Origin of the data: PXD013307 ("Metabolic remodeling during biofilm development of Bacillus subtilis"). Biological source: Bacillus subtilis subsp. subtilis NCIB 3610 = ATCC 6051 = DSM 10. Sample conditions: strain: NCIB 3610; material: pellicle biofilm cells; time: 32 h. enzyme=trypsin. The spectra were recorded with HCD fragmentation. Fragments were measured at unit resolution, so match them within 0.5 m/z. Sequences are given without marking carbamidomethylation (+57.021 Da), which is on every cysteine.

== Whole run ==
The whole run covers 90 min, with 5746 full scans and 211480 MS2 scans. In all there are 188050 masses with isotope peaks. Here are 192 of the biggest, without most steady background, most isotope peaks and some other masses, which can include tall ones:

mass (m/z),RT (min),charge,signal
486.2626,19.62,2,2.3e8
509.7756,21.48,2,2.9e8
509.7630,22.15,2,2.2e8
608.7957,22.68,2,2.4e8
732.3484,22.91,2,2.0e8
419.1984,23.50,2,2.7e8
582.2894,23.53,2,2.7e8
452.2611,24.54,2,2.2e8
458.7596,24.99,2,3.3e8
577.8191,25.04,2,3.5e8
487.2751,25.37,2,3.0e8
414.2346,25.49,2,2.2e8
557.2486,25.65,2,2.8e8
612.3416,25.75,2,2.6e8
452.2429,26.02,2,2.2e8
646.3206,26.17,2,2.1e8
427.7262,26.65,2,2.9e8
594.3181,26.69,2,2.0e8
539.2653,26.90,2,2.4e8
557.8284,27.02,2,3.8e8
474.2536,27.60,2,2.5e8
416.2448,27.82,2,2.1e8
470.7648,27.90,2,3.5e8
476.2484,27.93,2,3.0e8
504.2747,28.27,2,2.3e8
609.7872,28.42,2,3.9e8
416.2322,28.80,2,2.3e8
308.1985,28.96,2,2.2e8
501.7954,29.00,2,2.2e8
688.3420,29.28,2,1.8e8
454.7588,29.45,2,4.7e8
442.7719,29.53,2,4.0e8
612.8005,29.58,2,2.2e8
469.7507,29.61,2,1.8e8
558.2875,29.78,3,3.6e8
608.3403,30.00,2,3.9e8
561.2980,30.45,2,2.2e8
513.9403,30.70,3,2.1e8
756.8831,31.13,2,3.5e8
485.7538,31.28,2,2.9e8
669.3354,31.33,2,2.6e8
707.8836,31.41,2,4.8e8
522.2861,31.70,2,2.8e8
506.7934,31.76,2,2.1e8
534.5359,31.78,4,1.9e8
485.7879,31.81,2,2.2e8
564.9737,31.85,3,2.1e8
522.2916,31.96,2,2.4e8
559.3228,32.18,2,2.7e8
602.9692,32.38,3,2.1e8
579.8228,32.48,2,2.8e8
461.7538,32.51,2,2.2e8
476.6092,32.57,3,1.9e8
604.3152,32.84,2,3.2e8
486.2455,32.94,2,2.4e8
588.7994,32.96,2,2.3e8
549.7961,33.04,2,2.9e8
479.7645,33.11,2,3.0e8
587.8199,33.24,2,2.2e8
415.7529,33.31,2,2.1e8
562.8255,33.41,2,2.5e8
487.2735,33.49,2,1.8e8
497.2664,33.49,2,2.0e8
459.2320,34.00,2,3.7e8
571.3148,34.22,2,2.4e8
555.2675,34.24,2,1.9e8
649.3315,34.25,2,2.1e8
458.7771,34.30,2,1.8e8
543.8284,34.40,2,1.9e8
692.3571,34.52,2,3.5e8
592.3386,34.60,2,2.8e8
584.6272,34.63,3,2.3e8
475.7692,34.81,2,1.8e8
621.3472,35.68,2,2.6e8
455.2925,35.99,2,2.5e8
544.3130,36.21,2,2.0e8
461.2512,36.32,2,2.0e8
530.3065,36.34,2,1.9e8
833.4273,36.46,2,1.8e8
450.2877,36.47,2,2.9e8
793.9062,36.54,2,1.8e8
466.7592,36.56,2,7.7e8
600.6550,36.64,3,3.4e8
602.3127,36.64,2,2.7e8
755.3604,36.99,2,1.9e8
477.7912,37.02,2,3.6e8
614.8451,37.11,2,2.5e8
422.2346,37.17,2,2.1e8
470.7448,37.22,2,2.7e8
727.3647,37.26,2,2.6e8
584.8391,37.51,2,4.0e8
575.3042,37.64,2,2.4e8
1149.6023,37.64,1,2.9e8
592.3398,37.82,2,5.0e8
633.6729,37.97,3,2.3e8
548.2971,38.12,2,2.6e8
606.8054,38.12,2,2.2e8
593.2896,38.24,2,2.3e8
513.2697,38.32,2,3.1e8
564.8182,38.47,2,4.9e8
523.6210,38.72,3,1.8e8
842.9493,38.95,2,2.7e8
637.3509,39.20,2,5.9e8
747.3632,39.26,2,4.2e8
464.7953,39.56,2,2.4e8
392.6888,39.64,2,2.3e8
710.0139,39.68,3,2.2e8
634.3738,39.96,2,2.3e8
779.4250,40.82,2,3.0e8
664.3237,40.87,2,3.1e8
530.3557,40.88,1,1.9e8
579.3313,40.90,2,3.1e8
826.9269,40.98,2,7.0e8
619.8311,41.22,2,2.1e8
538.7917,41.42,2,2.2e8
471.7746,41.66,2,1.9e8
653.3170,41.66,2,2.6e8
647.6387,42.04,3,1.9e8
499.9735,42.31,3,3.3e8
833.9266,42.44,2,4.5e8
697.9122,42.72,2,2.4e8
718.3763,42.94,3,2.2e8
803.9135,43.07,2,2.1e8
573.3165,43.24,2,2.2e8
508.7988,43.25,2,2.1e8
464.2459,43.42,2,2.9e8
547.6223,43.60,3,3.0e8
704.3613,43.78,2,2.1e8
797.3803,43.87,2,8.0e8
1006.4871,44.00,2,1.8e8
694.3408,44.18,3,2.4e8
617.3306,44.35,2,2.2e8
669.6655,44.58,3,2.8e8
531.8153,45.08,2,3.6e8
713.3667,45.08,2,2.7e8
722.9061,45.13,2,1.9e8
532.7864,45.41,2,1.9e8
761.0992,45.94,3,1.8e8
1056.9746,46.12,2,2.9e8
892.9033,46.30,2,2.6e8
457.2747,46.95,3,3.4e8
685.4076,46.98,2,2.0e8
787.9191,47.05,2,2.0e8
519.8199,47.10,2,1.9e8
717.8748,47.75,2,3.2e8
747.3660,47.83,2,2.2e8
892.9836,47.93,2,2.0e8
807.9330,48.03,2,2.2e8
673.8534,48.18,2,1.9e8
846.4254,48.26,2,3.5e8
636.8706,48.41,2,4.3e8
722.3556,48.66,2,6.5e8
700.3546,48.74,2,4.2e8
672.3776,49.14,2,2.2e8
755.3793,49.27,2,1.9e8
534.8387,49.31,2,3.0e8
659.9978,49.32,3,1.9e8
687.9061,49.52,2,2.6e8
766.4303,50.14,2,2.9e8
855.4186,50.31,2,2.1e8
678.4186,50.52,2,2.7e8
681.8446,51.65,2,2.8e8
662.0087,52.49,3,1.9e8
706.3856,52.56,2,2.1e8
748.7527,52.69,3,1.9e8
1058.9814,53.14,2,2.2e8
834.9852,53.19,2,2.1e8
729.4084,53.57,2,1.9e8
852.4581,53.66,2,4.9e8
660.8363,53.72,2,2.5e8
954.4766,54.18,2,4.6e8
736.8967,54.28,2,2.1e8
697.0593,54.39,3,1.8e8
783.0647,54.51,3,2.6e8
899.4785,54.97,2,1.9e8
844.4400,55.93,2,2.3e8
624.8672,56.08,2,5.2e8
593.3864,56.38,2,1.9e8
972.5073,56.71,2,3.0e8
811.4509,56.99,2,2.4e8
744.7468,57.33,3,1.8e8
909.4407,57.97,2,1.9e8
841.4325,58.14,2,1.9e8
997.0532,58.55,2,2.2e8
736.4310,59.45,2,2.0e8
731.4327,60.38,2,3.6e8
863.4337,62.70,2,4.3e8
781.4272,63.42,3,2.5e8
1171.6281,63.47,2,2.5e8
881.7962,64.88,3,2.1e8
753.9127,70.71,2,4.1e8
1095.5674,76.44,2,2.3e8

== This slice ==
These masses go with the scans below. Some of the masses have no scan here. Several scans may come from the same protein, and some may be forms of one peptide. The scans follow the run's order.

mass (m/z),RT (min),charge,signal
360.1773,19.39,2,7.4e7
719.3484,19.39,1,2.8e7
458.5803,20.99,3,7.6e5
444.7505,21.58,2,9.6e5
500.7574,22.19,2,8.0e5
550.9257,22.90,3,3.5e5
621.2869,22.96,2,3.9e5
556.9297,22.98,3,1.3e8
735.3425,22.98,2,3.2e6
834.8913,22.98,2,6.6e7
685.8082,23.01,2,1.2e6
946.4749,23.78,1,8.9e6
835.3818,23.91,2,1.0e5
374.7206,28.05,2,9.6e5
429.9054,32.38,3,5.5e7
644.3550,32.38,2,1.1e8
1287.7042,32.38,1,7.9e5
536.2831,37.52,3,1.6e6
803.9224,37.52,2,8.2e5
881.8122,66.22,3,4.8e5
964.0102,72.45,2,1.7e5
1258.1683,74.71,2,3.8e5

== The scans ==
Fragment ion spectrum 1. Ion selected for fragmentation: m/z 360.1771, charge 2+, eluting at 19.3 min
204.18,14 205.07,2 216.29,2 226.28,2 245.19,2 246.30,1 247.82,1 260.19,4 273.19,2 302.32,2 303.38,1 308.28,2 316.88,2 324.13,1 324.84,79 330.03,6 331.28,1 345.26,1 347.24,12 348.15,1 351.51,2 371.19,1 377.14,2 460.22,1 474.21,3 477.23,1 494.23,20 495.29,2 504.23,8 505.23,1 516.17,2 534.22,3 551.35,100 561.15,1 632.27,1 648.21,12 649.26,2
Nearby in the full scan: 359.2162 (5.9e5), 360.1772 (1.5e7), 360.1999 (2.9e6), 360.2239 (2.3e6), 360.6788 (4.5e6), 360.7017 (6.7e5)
Sequence: APGFGDR
Match probability: 85%
Source protein: Chaperonin GroEL (groEL, P28598)
Peak labels: 347.24 -> y3, 494.23 -> y4, 551.35 -> y5, 648.21 -> y6, 324.84 -> y6²⁺, 226.28 -> b3, 534.22 -> y5-NH3, 495.29 -> y4+i, 649.26 -> y6+i

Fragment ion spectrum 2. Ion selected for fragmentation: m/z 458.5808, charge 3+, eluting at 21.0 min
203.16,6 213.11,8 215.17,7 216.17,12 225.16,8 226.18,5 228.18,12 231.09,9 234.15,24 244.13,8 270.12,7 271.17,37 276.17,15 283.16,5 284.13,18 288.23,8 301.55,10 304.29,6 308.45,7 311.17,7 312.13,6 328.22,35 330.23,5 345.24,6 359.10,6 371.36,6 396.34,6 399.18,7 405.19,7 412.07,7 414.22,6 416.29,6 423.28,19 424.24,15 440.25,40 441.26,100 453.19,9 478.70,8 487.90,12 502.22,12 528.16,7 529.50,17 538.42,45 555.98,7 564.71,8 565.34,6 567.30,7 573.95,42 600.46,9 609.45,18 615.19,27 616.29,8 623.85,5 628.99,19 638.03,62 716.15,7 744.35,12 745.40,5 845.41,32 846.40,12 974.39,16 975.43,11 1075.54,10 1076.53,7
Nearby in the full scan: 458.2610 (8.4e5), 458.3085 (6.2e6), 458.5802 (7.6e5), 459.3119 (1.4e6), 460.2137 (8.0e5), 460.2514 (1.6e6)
Sequence: VGAATETELK[Butyryl]ER
Match probability: 65%
Source protein: Chaperonin GroEL (groEL, P28598), if the peptide is right
Peak labels: 304.29 -> y2, 502.22 -> y3, 615.19 -> y4, 744.35 -> y5, 845.41 -> y6, 423.28 -> y6²⁺, 974.39 -> y7, 487.90 -> y7²⁺, 1075.54 -> y8, 538.42 -> y8²⁺, 573.95 -> y9²⁺, 609.45 -> y10²⁺, 638.03 -> y11²⁺, 228.18 -> b3, 628.99 -> y11-H2O²⁺, 600.46 -> b11²⁺ or y10-H2O²⁺, 616.29 -> y4+i, 745.40 -> y5+i, 846.40 -> y6+i, 975.43 -> y7+i, 1076.53 -> y8+i

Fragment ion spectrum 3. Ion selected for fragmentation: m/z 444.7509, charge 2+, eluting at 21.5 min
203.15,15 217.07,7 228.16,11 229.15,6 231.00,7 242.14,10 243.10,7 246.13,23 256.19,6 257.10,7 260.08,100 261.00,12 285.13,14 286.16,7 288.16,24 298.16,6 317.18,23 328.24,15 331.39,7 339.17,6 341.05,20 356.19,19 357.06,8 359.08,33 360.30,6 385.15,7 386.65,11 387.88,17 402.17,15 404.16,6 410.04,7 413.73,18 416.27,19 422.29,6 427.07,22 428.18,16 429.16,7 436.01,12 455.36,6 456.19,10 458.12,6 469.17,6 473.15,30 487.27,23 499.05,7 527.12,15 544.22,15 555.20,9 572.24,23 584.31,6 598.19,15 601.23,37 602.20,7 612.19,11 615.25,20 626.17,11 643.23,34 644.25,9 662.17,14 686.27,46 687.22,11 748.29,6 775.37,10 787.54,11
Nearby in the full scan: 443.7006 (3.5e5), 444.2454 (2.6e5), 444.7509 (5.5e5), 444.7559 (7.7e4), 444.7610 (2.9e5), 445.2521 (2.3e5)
Sequence: GT[Dehydrated]FNAVAVK
Match probability: 85%
Source protein: Chaperonin GroEL (groEL, P28598)
Peak labels: 246.13 -> y2, 317.18 -> y3, 416.27 -> y4, 487.27 -> y5, 601.23 -> y6, 288.16 -> b3, 402.17 -> b4, 473.15 -> b5, 572.24 -> b6, 643.23 -> b7, 228.16 -> y2-H2O, 584.31 -> y6-NH3, 385.15 -> b4-NH3, 456.19 -> b5-NH3, 555.20 -> b6-NH3, 260.08 -> a3, 602.20 -> y6+i, 644.25 -> b7+i

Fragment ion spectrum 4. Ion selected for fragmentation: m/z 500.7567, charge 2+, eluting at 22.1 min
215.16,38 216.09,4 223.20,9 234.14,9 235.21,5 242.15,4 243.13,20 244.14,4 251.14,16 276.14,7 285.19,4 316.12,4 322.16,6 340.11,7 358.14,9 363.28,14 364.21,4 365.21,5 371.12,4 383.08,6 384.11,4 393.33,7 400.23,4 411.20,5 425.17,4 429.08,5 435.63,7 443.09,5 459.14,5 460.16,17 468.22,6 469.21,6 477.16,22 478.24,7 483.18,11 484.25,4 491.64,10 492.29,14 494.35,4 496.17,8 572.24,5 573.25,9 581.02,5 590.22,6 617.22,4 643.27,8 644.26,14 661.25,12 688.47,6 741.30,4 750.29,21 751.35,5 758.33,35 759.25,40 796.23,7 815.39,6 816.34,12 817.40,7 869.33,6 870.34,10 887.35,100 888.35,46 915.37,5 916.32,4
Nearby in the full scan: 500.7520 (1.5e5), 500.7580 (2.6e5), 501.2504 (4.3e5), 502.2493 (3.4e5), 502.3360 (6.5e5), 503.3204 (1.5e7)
Sequence: IED[Dehydrated]ALNSTR
Match probability: 90%
Source protein: Chaperonin GroEL (groEL, P28598)
Peak labels: 276.14 -> y2, 363.28 -> y3, 477.16 -> y4, 590.22 -> y5, 661.25 -> y6, 758.33 -> y7, 887.35 -> y8, 243.13 -> b2, 340.11 -> b3, 411.20 -> b4, 459.14 -> y4-H2O, 460.16 -> y4-NH3, 572.24 -> y5-H2O, 573.25 -> y5-NH3, 643.27 -> y6-H2O, 644.26 -> y6-NH3, 741.30 -> y7-NH3, 869.33 -> y8-H2O, 870.34 -> y8-NH3, 215.16 -> a2, 491.64 -> prec-H2O²⁺, 364.21 -> y3+i, 478.24 -> y4+i, 888.35 -> y8+i

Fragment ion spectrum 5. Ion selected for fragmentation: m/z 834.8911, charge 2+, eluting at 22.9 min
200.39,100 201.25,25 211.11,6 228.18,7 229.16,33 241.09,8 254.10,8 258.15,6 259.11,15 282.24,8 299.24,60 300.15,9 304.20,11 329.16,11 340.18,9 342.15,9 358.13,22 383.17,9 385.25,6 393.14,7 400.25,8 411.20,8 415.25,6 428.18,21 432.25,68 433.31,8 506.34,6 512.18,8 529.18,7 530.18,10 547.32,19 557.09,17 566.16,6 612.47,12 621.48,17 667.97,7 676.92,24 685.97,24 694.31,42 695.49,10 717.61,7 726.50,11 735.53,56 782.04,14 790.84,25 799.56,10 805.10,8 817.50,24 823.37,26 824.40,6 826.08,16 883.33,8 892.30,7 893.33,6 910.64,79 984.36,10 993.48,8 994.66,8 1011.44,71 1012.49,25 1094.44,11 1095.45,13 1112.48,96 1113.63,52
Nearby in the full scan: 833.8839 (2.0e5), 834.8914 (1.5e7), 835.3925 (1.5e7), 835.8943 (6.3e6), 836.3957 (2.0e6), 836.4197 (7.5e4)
Sequence: AQVEETTSEFDREK
Match probability: 99%
Source protein: Chaperonin GroEL (groEL, P28598)
Peak labels: 432.25 -> y3, 547.32 -> y4, 694.31 -> y5, 823.37 -> y6, 910.64 -> y7, 1011.44 -> y8, 506.34 -> y8²⁺, 1112.48 -> y9, 621.48 -> y10²⁺, 685.97 -> y11²⁺, 735.53 -> y12²⁺, 799.56 -> y13²⁺, 299.24 -> b3, 428.18 -> b4, 258.15 -> y2-H2O, 259.11 -> y2-NH3, 415.25 -> y3-NH3, 530.18 -> y4-NH3, 892.30 -> y7-H2O, 993.48 -> y8-H2O, 1095.45 -> y9-NH3, 726.50 -> y12-H2O²⁺, 282.24 -> b3-NH3, 411.20 -> b4-NH3, 400.25 -> a4, 557.09 -> b5 or y9²⁺, 1094.44 -> y9-H2O or a10, 826.08 -> prec-H2O²⁺, 433.31 -> y3+i, 695.49 -> y5+i, 824.40 -> y6+i, 1012.49 -> y8+i, 1113.63 -> y9+i

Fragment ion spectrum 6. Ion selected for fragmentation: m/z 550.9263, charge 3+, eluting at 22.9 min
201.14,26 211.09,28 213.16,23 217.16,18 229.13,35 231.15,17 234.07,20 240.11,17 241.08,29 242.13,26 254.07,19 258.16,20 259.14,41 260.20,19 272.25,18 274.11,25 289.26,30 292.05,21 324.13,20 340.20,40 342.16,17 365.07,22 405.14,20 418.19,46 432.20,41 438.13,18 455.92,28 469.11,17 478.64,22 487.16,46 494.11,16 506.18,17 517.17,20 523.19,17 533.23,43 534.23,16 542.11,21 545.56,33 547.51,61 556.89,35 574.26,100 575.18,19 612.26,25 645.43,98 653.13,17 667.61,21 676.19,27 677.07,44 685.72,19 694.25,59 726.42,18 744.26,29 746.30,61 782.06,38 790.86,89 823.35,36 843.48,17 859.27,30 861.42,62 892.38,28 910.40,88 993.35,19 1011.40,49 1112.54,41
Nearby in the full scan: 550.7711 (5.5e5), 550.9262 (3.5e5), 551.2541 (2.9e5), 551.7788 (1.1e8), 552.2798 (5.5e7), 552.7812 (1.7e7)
Sequence: not identified

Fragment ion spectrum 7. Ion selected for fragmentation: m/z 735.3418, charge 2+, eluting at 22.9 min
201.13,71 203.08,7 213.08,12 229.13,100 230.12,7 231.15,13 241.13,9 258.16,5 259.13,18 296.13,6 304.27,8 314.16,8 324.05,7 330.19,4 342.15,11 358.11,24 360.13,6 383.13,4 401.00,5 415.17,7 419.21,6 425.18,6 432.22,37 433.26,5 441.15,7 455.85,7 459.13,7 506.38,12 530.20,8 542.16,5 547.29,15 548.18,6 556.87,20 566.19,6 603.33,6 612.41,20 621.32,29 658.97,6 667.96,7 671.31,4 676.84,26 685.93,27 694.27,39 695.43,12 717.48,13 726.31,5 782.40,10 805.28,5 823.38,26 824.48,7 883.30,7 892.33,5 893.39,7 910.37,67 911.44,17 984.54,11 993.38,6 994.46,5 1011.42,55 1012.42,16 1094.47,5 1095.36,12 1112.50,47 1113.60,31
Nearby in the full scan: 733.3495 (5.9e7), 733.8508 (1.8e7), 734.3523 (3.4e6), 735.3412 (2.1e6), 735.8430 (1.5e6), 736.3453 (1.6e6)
Relative to scan 5, the neutral mass is about 199.10 Da lighter. The two peak together, so the shorter may have broken off the longer in the ion source. Recurring here: that scan's y5, y6, y7, y8, y8²⁺, y9, y10²⁺ and y11²⁺. Moved by the same mass: scan 5's b4 to 229.13 (b2 here).
Sequence: VEETTSEFDREK
Match probability: 99%
Source protein: Chaperonin GroEL (groEL, P28598)
Peak labels: 432.22 -> y3, 547.29 -> y4, 694.27 -> y5, 823.38 -> y6, 910.37 -> y7, 455.85 -> y7²⁺, 1011.42 -> y8, 506.38 -> y8²⁺, 1112.50 -> y9, 556.87 -> y9²⁺, 621.32 -> y10²⁺, 685.93 -> y11²⁺, 229.13 -> b2, 358.11 -> b3, 459.13 -> b4, 258.16 -> y2-H2O, 259.13 -> y2-NH3, 415.17 -> y3-NH3, 530.20 -> y4-NH3, 805.28 -> y6-H2O, 892.33 -> y7-H2O, 893.39 -> y7-NH3, 993.38 -> y8-H2O, 1094.47 -> y9-H2O, 612.41 -> y10-H2O²⁺, 676.84 -> y11-H2O²⁺, 441.15 -> b4-H2O, 542.16 -> b5-H2O, 201.13 -> a2, 330.19 -> a3, 726.31 -> prec-H2O²⁺, 433.26 -> y3+i, 548.18 -> y4+i, 695.43 -> y5+i, 824.48 -> y6+i, 911.44 -> y7+i, 1012.42 -> y8+i, 1113.60 -> y9+i

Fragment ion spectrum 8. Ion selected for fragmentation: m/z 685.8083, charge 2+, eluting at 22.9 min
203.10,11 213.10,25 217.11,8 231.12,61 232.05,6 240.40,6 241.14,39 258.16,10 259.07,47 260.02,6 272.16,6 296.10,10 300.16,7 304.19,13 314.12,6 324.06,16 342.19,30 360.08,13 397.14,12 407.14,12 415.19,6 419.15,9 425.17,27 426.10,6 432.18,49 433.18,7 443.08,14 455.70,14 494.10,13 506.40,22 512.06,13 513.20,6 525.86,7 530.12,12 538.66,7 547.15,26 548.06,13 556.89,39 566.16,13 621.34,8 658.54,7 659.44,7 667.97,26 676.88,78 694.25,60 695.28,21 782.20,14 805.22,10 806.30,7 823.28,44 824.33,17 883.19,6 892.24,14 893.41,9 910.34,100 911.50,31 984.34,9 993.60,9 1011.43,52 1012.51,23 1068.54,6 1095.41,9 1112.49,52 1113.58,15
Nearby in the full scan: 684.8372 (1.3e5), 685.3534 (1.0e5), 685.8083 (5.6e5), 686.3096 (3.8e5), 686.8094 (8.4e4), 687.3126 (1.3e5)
Against scan 7, the neutral mass is about 99.07 Da lighter. Shared peaks include that scan's y6, y7, y7²⁺, y8, y8²⁺, y9, y9²⁺ and y10²⁺. Shifted by that mass: scan 7's b3 to 259.07 (b2 here), b4 to 360.08 (b3 here).
Sequence: EETTSEFDREK
Match probability: 99%
Source protein: Chaperonin GroEL (groEL, P28598)
Peak labels: 432.18 -> y3, 547.15 -> y4, 694.25 -> y5, 823.28 -> y6, 910.34 -> y7, 455.70 -> y7²⁺, 1011.43 -> y8, 506.40 -> y8²⁺, 1112.49 -> y9, 556.89 -> y9²⁺, 621.34 -> y10²⁺, 259.07 -> b2, 360.08 -> b3, 1095.41 -> b9, 258.16 -> y2-H2O, 415.19 -> y3-NH3, 443.08 -> b4-H2O, 530.12 -> b5-H2O, 231.12 -> a2, 676.88 -> prec-H2O²⁺, 695.28 -> y5+i, 911.50 -> y7+i, 1012.51 -> y8+i, 1113.58 -> y9+i

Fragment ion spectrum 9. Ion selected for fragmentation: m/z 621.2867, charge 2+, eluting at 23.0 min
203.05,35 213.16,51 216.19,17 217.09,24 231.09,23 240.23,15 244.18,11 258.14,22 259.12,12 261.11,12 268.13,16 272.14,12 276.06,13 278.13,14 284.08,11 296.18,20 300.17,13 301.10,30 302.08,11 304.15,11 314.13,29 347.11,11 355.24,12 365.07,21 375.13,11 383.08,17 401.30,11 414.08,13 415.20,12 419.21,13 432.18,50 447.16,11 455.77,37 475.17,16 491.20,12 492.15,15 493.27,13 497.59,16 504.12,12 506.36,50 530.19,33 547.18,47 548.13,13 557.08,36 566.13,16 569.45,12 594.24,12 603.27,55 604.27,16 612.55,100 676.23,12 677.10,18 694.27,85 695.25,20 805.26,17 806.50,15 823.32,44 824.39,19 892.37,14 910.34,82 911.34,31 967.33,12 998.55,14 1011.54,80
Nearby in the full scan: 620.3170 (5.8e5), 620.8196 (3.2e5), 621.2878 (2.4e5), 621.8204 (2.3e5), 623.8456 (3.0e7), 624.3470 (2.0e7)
Relative to scan 8, the neutral mass is about 129.04 Da lighter. The peaks in common include scan 8's y4, y5, y6, y7, y7²⁺, y8, y8²⁺ and y9²⁺. Moved by the same mass: that scan's b3 to 231.09 (b2 here).
Sequence: ETTSEFDREK
Match probability: 99%
Source protein: Chaperonin GroEL (groEL, P28598)
Peak labels: 276.06 -> y2, 432.18 -> y3, 547.18 -> y4, 694.27 -> y5, 823.32 -> y6, 910.34 -> y7, 455.77 -> y7²⁺, 1011.54 -> y8, 506.36 -> y8²⁺, 557.08 -> y9²⁺, 231.09 -> b2, 419.21 -> b4, 676.23 -> y5-H2O, 892.37 -> y7-H2O, 314.13 -> b3-H2O, 203.05 -> a2, 304.15 -> a3, 530.19 -> b5-H2O or y4-NH3, 612.55 -> prec-H2O²⁺, 824.39 -> y6+i, 911.34 -> y7+i

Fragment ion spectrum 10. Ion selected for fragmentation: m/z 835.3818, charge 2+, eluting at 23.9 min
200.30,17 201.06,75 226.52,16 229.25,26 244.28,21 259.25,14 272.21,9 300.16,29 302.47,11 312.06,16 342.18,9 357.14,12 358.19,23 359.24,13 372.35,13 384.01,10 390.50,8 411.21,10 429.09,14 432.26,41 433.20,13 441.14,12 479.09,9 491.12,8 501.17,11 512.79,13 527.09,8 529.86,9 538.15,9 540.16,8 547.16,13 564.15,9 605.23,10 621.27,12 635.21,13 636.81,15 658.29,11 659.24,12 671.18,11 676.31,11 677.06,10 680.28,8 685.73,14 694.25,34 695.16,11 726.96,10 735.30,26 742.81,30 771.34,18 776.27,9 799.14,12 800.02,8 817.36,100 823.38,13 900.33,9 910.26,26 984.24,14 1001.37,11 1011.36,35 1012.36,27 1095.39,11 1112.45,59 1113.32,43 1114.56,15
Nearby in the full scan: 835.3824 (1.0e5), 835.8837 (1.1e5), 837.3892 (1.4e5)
Compared with scan 5, this peptide measures about 0.98 Da heavier. Shared peaks include scan 5's y5, y6, y7, y8, y9, y10²⁺, y11²⁺ and y12²⁺.
Sequence: AQ[Deamidated]VEETTSEFDREK
Match probability: 98%
Source protein: Chaperonin GroEL (groEL, P28598)
Peak labels: 432.26 -> y3, 547.16 -> y4, 694.25 -> y5, 823.38 -> y6, 910.26 -> y7, 1011.36 -> y8, 1112.45 -> y9, 621.27 -> y10²⁺, 685.73 -> y11²⁺, 735.30 -> y12²⁺, 201.06 -> b2, 300.16 -> b3, 429.09 -> b4, 659.24 -> b6, 676.31 -> y5-H2O, 411.21 -> b4-H2O, 540.16 -> b5-H2O, 1095.39 -> y9-NH3 or a10, 433.20 -> y3+i, 695.16 -> y5+i, 1012.36 -> y8+i, 1113.32 -> y9+i

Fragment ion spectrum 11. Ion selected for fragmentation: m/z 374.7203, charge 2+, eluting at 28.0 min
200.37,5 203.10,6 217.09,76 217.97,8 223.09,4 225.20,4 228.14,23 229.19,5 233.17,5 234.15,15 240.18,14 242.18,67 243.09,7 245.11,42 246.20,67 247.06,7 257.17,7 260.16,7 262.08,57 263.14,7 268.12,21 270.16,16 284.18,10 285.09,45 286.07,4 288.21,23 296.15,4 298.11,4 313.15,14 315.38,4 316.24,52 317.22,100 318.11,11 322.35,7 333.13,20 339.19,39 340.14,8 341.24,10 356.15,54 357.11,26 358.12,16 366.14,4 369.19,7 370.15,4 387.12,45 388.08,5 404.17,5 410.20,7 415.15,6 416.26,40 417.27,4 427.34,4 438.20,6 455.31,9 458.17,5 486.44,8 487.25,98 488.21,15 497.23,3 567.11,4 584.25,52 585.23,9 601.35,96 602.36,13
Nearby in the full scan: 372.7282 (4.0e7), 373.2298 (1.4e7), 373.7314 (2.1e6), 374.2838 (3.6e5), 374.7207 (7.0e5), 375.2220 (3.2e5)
Against scan 3, this peptide measures about 140.06 Da lighter. The peaks in common include scan 3's y2, y3, y4, y5 and y6. Shifted by that mass: that scan's b4 to 262.08 (b2 here), b5 to 333.13 (b3 here).
Sequence: FNAVAVK
Match probability: 99%
Source protein: Chaperonin GroEL (groEL, P28598)
Peak labels: 246.20 -> y2, 317.22 -> y3, 416.26 -> y4, 487.25 -> y5, 601.35 -> y6, 262.08 -> b2, 333.13 -> b3, 228.14 -> y2-H2O, 245.11 -> b2-NH3, 415.15 -> b4-NH3, 234.15 -> a2, 417.27 -> y4+i, 488.21 -> y5+i

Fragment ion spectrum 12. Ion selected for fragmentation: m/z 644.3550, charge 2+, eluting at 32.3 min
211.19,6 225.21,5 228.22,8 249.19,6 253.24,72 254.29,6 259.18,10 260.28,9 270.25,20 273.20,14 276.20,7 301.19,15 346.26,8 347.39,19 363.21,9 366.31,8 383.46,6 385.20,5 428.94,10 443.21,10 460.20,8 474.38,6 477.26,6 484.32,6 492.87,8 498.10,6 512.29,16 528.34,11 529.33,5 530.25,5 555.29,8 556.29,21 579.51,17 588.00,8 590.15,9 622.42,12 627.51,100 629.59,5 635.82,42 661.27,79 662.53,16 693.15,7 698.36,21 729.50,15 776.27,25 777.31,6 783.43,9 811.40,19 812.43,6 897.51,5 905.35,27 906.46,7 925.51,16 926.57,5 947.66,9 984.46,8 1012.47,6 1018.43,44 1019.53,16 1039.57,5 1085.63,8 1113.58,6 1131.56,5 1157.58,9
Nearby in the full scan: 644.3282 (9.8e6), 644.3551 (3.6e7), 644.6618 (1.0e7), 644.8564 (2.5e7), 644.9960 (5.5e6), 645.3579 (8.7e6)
Against scan 4, the neutral mass is about 287.20 Da heavier. Shared peaks include scan 4's y2, y3, y4, y5 and y6. Shifted by that mass: scan 4's b4 to 698.36 (b6 here).
Sequence: LRIEDALNSTR
Match probability: 99%
Source protein: Chaperonin GroEL (groEL, P28598)
Peak labels: 276.20 -> y2, 363.21 -> y3, 477.26 -> y4, 590.15 -> y5, 661.27 -> y6, 776.27 -> y7, 905.35 -> y8, 1018.43 -> y9, 588.00 -> y10²⁺, 270.25 -> b2, 512.29 -> b4, 698.36 -> b6, 811.40 -> b7, 925.51 -> b8, 1012.47 -> b9, 1113.58 -> b10, 259.18 -> y2-NH3, 460.20 -> y4-NH3, 1157.58 -> y10-NH3, 253.24 -> b2-NH3, 366.31 -> b3-NH3, 484.32 -> a4, 783.43 -> a7, 897.51 -> a8, 984.46 -> a9, 1085.63 -> a10, 777.31 -> y7+i, 812.43 -> b7+i, 906.46 -> y8+i, 926.57 -> b8+i, 1019.53 -> y9+i

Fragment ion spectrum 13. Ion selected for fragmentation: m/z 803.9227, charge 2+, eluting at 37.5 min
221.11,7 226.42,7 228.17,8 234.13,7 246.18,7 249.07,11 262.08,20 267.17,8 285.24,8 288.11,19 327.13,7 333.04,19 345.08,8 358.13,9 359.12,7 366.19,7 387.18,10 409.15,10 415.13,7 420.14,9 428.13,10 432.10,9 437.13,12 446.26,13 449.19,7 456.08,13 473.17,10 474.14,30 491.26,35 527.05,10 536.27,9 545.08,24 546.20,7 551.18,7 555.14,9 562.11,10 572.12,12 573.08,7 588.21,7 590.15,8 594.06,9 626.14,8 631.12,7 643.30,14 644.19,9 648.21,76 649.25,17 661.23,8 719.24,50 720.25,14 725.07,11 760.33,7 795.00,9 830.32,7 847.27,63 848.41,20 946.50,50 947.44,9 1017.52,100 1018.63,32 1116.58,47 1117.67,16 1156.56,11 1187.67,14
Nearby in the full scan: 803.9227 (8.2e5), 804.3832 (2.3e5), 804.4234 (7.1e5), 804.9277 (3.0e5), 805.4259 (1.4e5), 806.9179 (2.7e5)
Sequence: GTFNAVAVKAPGFGDR
Match probability: 99%
Source protein: Chaperonin GroEL (groEL, P28598)
Peak labels: 551.18 -> y5, 648.21 -> y6, 719.24 -> y7, 847.27 -> y8, 946.50 -> y9, 1017.52 -> y10, 1116.58 -> y11, 1187.67 -> y12, 725.07 -> y14²⁺, 420.14 -> b4, 491.26 -> b5, 590.15 -> b6, 661.23 -> b7, 760.33 -> b8, 830.32 -> y8-NH3, 288.11 -> b3-H2O, 473.17 -> b5-H2O, 572.12 -> b6-H2O, 643.30 -> b7-H2O, 474.14 -> b5-NH3 or y9²⁺, 795.00 -> prec-H2O²⁺, 649.25 -> y6+i, 720.25 -> y7+i, 848.41 -> y8+i, 947.44 -> y9+i, 1018.63 -> y10+i, 1117.67 -> y11+i

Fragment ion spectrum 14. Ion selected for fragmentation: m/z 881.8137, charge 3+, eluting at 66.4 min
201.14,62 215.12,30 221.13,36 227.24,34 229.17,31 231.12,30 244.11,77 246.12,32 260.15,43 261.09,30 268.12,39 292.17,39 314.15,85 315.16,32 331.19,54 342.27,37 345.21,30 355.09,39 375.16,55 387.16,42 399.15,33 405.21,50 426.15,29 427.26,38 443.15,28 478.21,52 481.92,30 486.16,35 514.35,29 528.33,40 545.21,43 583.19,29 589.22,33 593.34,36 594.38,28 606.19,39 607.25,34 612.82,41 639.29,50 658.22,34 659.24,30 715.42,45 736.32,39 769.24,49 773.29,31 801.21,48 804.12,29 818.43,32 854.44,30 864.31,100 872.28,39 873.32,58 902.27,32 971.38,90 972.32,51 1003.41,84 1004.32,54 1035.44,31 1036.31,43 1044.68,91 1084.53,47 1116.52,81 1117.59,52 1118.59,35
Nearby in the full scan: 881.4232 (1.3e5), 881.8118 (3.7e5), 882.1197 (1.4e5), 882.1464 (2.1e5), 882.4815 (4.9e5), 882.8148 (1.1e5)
Sequence: KAMLEDIAVLTGGEVITEDLGLDLK
Match probability: 99%
Source protein: Chaperonin GroEL (groEL, P28598)
Peak labels: 260.15 -> y2, 375.16 -> y3, 545.21 -> y5, 658.22 -> y6, 773.29 -> y7, 902.27 -> y8, 1003.41 -> y9, 1116.52 -> y10, 1036.31 -> y20²⁺, 331.19 -> b3, 872.28 -> b8, 971.38 -> b9, 486.16 -> b9²⁺, 1084.53 -> b10, 593.34 -> b11²⁺, 426.15 -> b4-H2O, 972.32 -> b9+i, 1004.32 -> y9+i, 1117.59 -> y10+i

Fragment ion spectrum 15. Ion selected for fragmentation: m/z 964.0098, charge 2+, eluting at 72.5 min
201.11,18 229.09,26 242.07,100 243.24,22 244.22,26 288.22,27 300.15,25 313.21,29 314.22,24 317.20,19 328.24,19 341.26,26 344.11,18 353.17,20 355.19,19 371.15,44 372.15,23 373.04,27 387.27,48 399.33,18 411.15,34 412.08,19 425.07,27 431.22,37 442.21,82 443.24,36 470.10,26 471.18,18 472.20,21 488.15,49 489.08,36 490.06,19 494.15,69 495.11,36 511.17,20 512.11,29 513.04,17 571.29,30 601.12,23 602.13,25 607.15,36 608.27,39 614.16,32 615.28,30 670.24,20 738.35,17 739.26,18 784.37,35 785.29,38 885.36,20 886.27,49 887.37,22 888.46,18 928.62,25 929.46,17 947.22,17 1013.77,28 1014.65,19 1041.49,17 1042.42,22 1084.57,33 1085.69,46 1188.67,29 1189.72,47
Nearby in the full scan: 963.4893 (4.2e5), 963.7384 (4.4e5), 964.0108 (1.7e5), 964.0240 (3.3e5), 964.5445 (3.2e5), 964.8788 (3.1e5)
Sequence: VAAVEAEGDAQTGIN[Deamidated]IVLR
Match probability: 55%
Not ruled out: VAAVEAEGDAQ[Deamidated]TGINIVLR (confidence 30%)
Source protein: Chaperonin GroEL (groEL, P28598)
Peak labels (top candidate): 288.22 -> y2, 387.27 -> y3, 785.29 -> y7, 886.27 -> y8, 1085.69 -> y10, 242.07 -> b3, 341.26 -> b4, 470.10 -> b5, 670.24 -> b7, 1041.49 -> b11, 313.21 -> a4, 442.21 -> a5, 887.37 -> y8+i

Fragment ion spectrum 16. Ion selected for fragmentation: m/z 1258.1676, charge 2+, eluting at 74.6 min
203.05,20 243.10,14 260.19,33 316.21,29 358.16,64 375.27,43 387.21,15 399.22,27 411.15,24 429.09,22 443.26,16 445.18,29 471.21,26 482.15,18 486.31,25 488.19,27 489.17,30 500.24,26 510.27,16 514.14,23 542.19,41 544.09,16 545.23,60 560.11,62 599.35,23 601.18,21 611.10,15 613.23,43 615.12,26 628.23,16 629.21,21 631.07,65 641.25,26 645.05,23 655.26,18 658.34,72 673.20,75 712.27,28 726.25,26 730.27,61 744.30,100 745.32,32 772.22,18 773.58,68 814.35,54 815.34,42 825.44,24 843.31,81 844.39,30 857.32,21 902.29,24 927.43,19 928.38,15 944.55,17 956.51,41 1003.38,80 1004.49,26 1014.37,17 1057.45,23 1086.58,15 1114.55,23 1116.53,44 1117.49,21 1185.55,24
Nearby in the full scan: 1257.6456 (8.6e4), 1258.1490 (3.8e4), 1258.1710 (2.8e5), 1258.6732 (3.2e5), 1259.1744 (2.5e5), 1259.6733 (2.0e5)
Against scan 14, this peptide measures about 128.10 Da lighter. The peaks in common include that scan's y2, y3, y5, y6, y7, y8, y9 and y10. Shifted by that mass: that scan's b3 to 203.05 (b2 here), b8 to 744.30 (b7 here), b9 to 843.31 (b8 here), b10 to 956.51 (b9 here).
Sequence: AMLEDIAVLTGGEVITEDLGLDLK
Match probability: 99%
Source protein: Chaperonin GroEL (groEL, P28598)
Peak labels: 260.19 -> y2, 375.27 -> y3, 488.19 -> y4, 545.23 -> y5, 658.34 -> y6, 773.58 -> y7, 902.29 -> y8, 1003.38 -> y9, 1116.53 -> y10, 730.27 -> y14²⁺, 203.05 -> b2, 316.21 -> b3, 445.18 -> b4, 560.11 -> b5, 673.20 -> b6, 744.30 -> b7, 843.31 -> b8, 956.51 -> b9, 1057.45 -> b10, 1114.55 -> b11, 243.10 -> y2-NH3, 471.21 -> y4-NH3, 641.25 -> y6-NH3, 542.19 -> b5-H2O, 655.26 -> b6-H2O, 726.25 -> b7-H2O, 825.44 -> b8-H2O, 1086.58 -> a11, 745.32 -> b7+i, 844.39 -> b8+i, 1004.49 -> y9+i, 1117.49 -> y10+i

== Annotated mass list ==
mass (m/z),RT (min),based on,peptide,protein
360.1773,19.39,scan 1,APGFGDR,groEL
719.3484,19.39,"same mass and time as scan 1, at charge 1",APGFGDR,groEL
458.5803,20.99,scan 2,VGAATETELK[Butyryl]ER (uncertain),"groEL, if the peptide is right"
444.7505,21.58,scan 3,GT[Dehydrated]FNAVAVK,groEL
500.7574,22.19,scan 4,IED[Dehydrated]ALNSTR,groEL
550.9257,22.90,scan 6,unassigned,-
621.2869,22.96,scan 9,ETTSEFDREK,groEL
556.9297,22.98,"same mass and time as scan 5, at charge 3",AQVEETTSEFDREK,groEL
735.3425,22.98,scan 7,VEETTSEFDREK,groEL
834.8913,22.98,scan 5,AQVEETTSEFDREK,groEL
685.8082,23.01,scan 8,EETTSEFDREK,groEL
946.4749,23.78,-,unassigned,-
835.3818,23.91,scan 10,AQ[Deamidated]VEETTSEFDREK,groEL
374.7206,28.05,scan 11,FNAVAVK,groEL
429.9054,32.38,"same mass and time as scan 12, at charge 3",LRIEDALNSTR,groEL
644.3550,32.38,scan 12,LRIEDALNSTR,groEL
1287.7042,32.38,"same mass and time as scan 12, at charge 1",LRIEDALNSTR,groEL
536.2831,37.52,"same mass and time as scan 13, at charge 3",GTFNAVAVKAPGFGDR,groEL
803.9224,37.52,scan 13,GTFNAVAVKAPGFGDR,groEL
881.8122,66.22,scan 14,KAMLEDIAVLTGGEVITEDLGLDLK,groEL
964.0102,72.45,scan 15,VAAVEAEGDAQTGIN[Deamidated]IVLR (site uncertain),groEL
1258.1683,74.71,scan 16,AMLEDIAVLTGGEVITEDLGLDLK,groEL

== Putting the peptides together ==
- Scans 1, 3, 4, 5, 7, 8, 9, 10, 11, 12, 13, 14, 15 and 16: 13 peptides of Chaperonin GroEL (groEL, P28598). These scans cover residues 267-282, 284-308, 349-362, 392-402 and 424-442 of its 544 residues. Scan 2 may belong here too.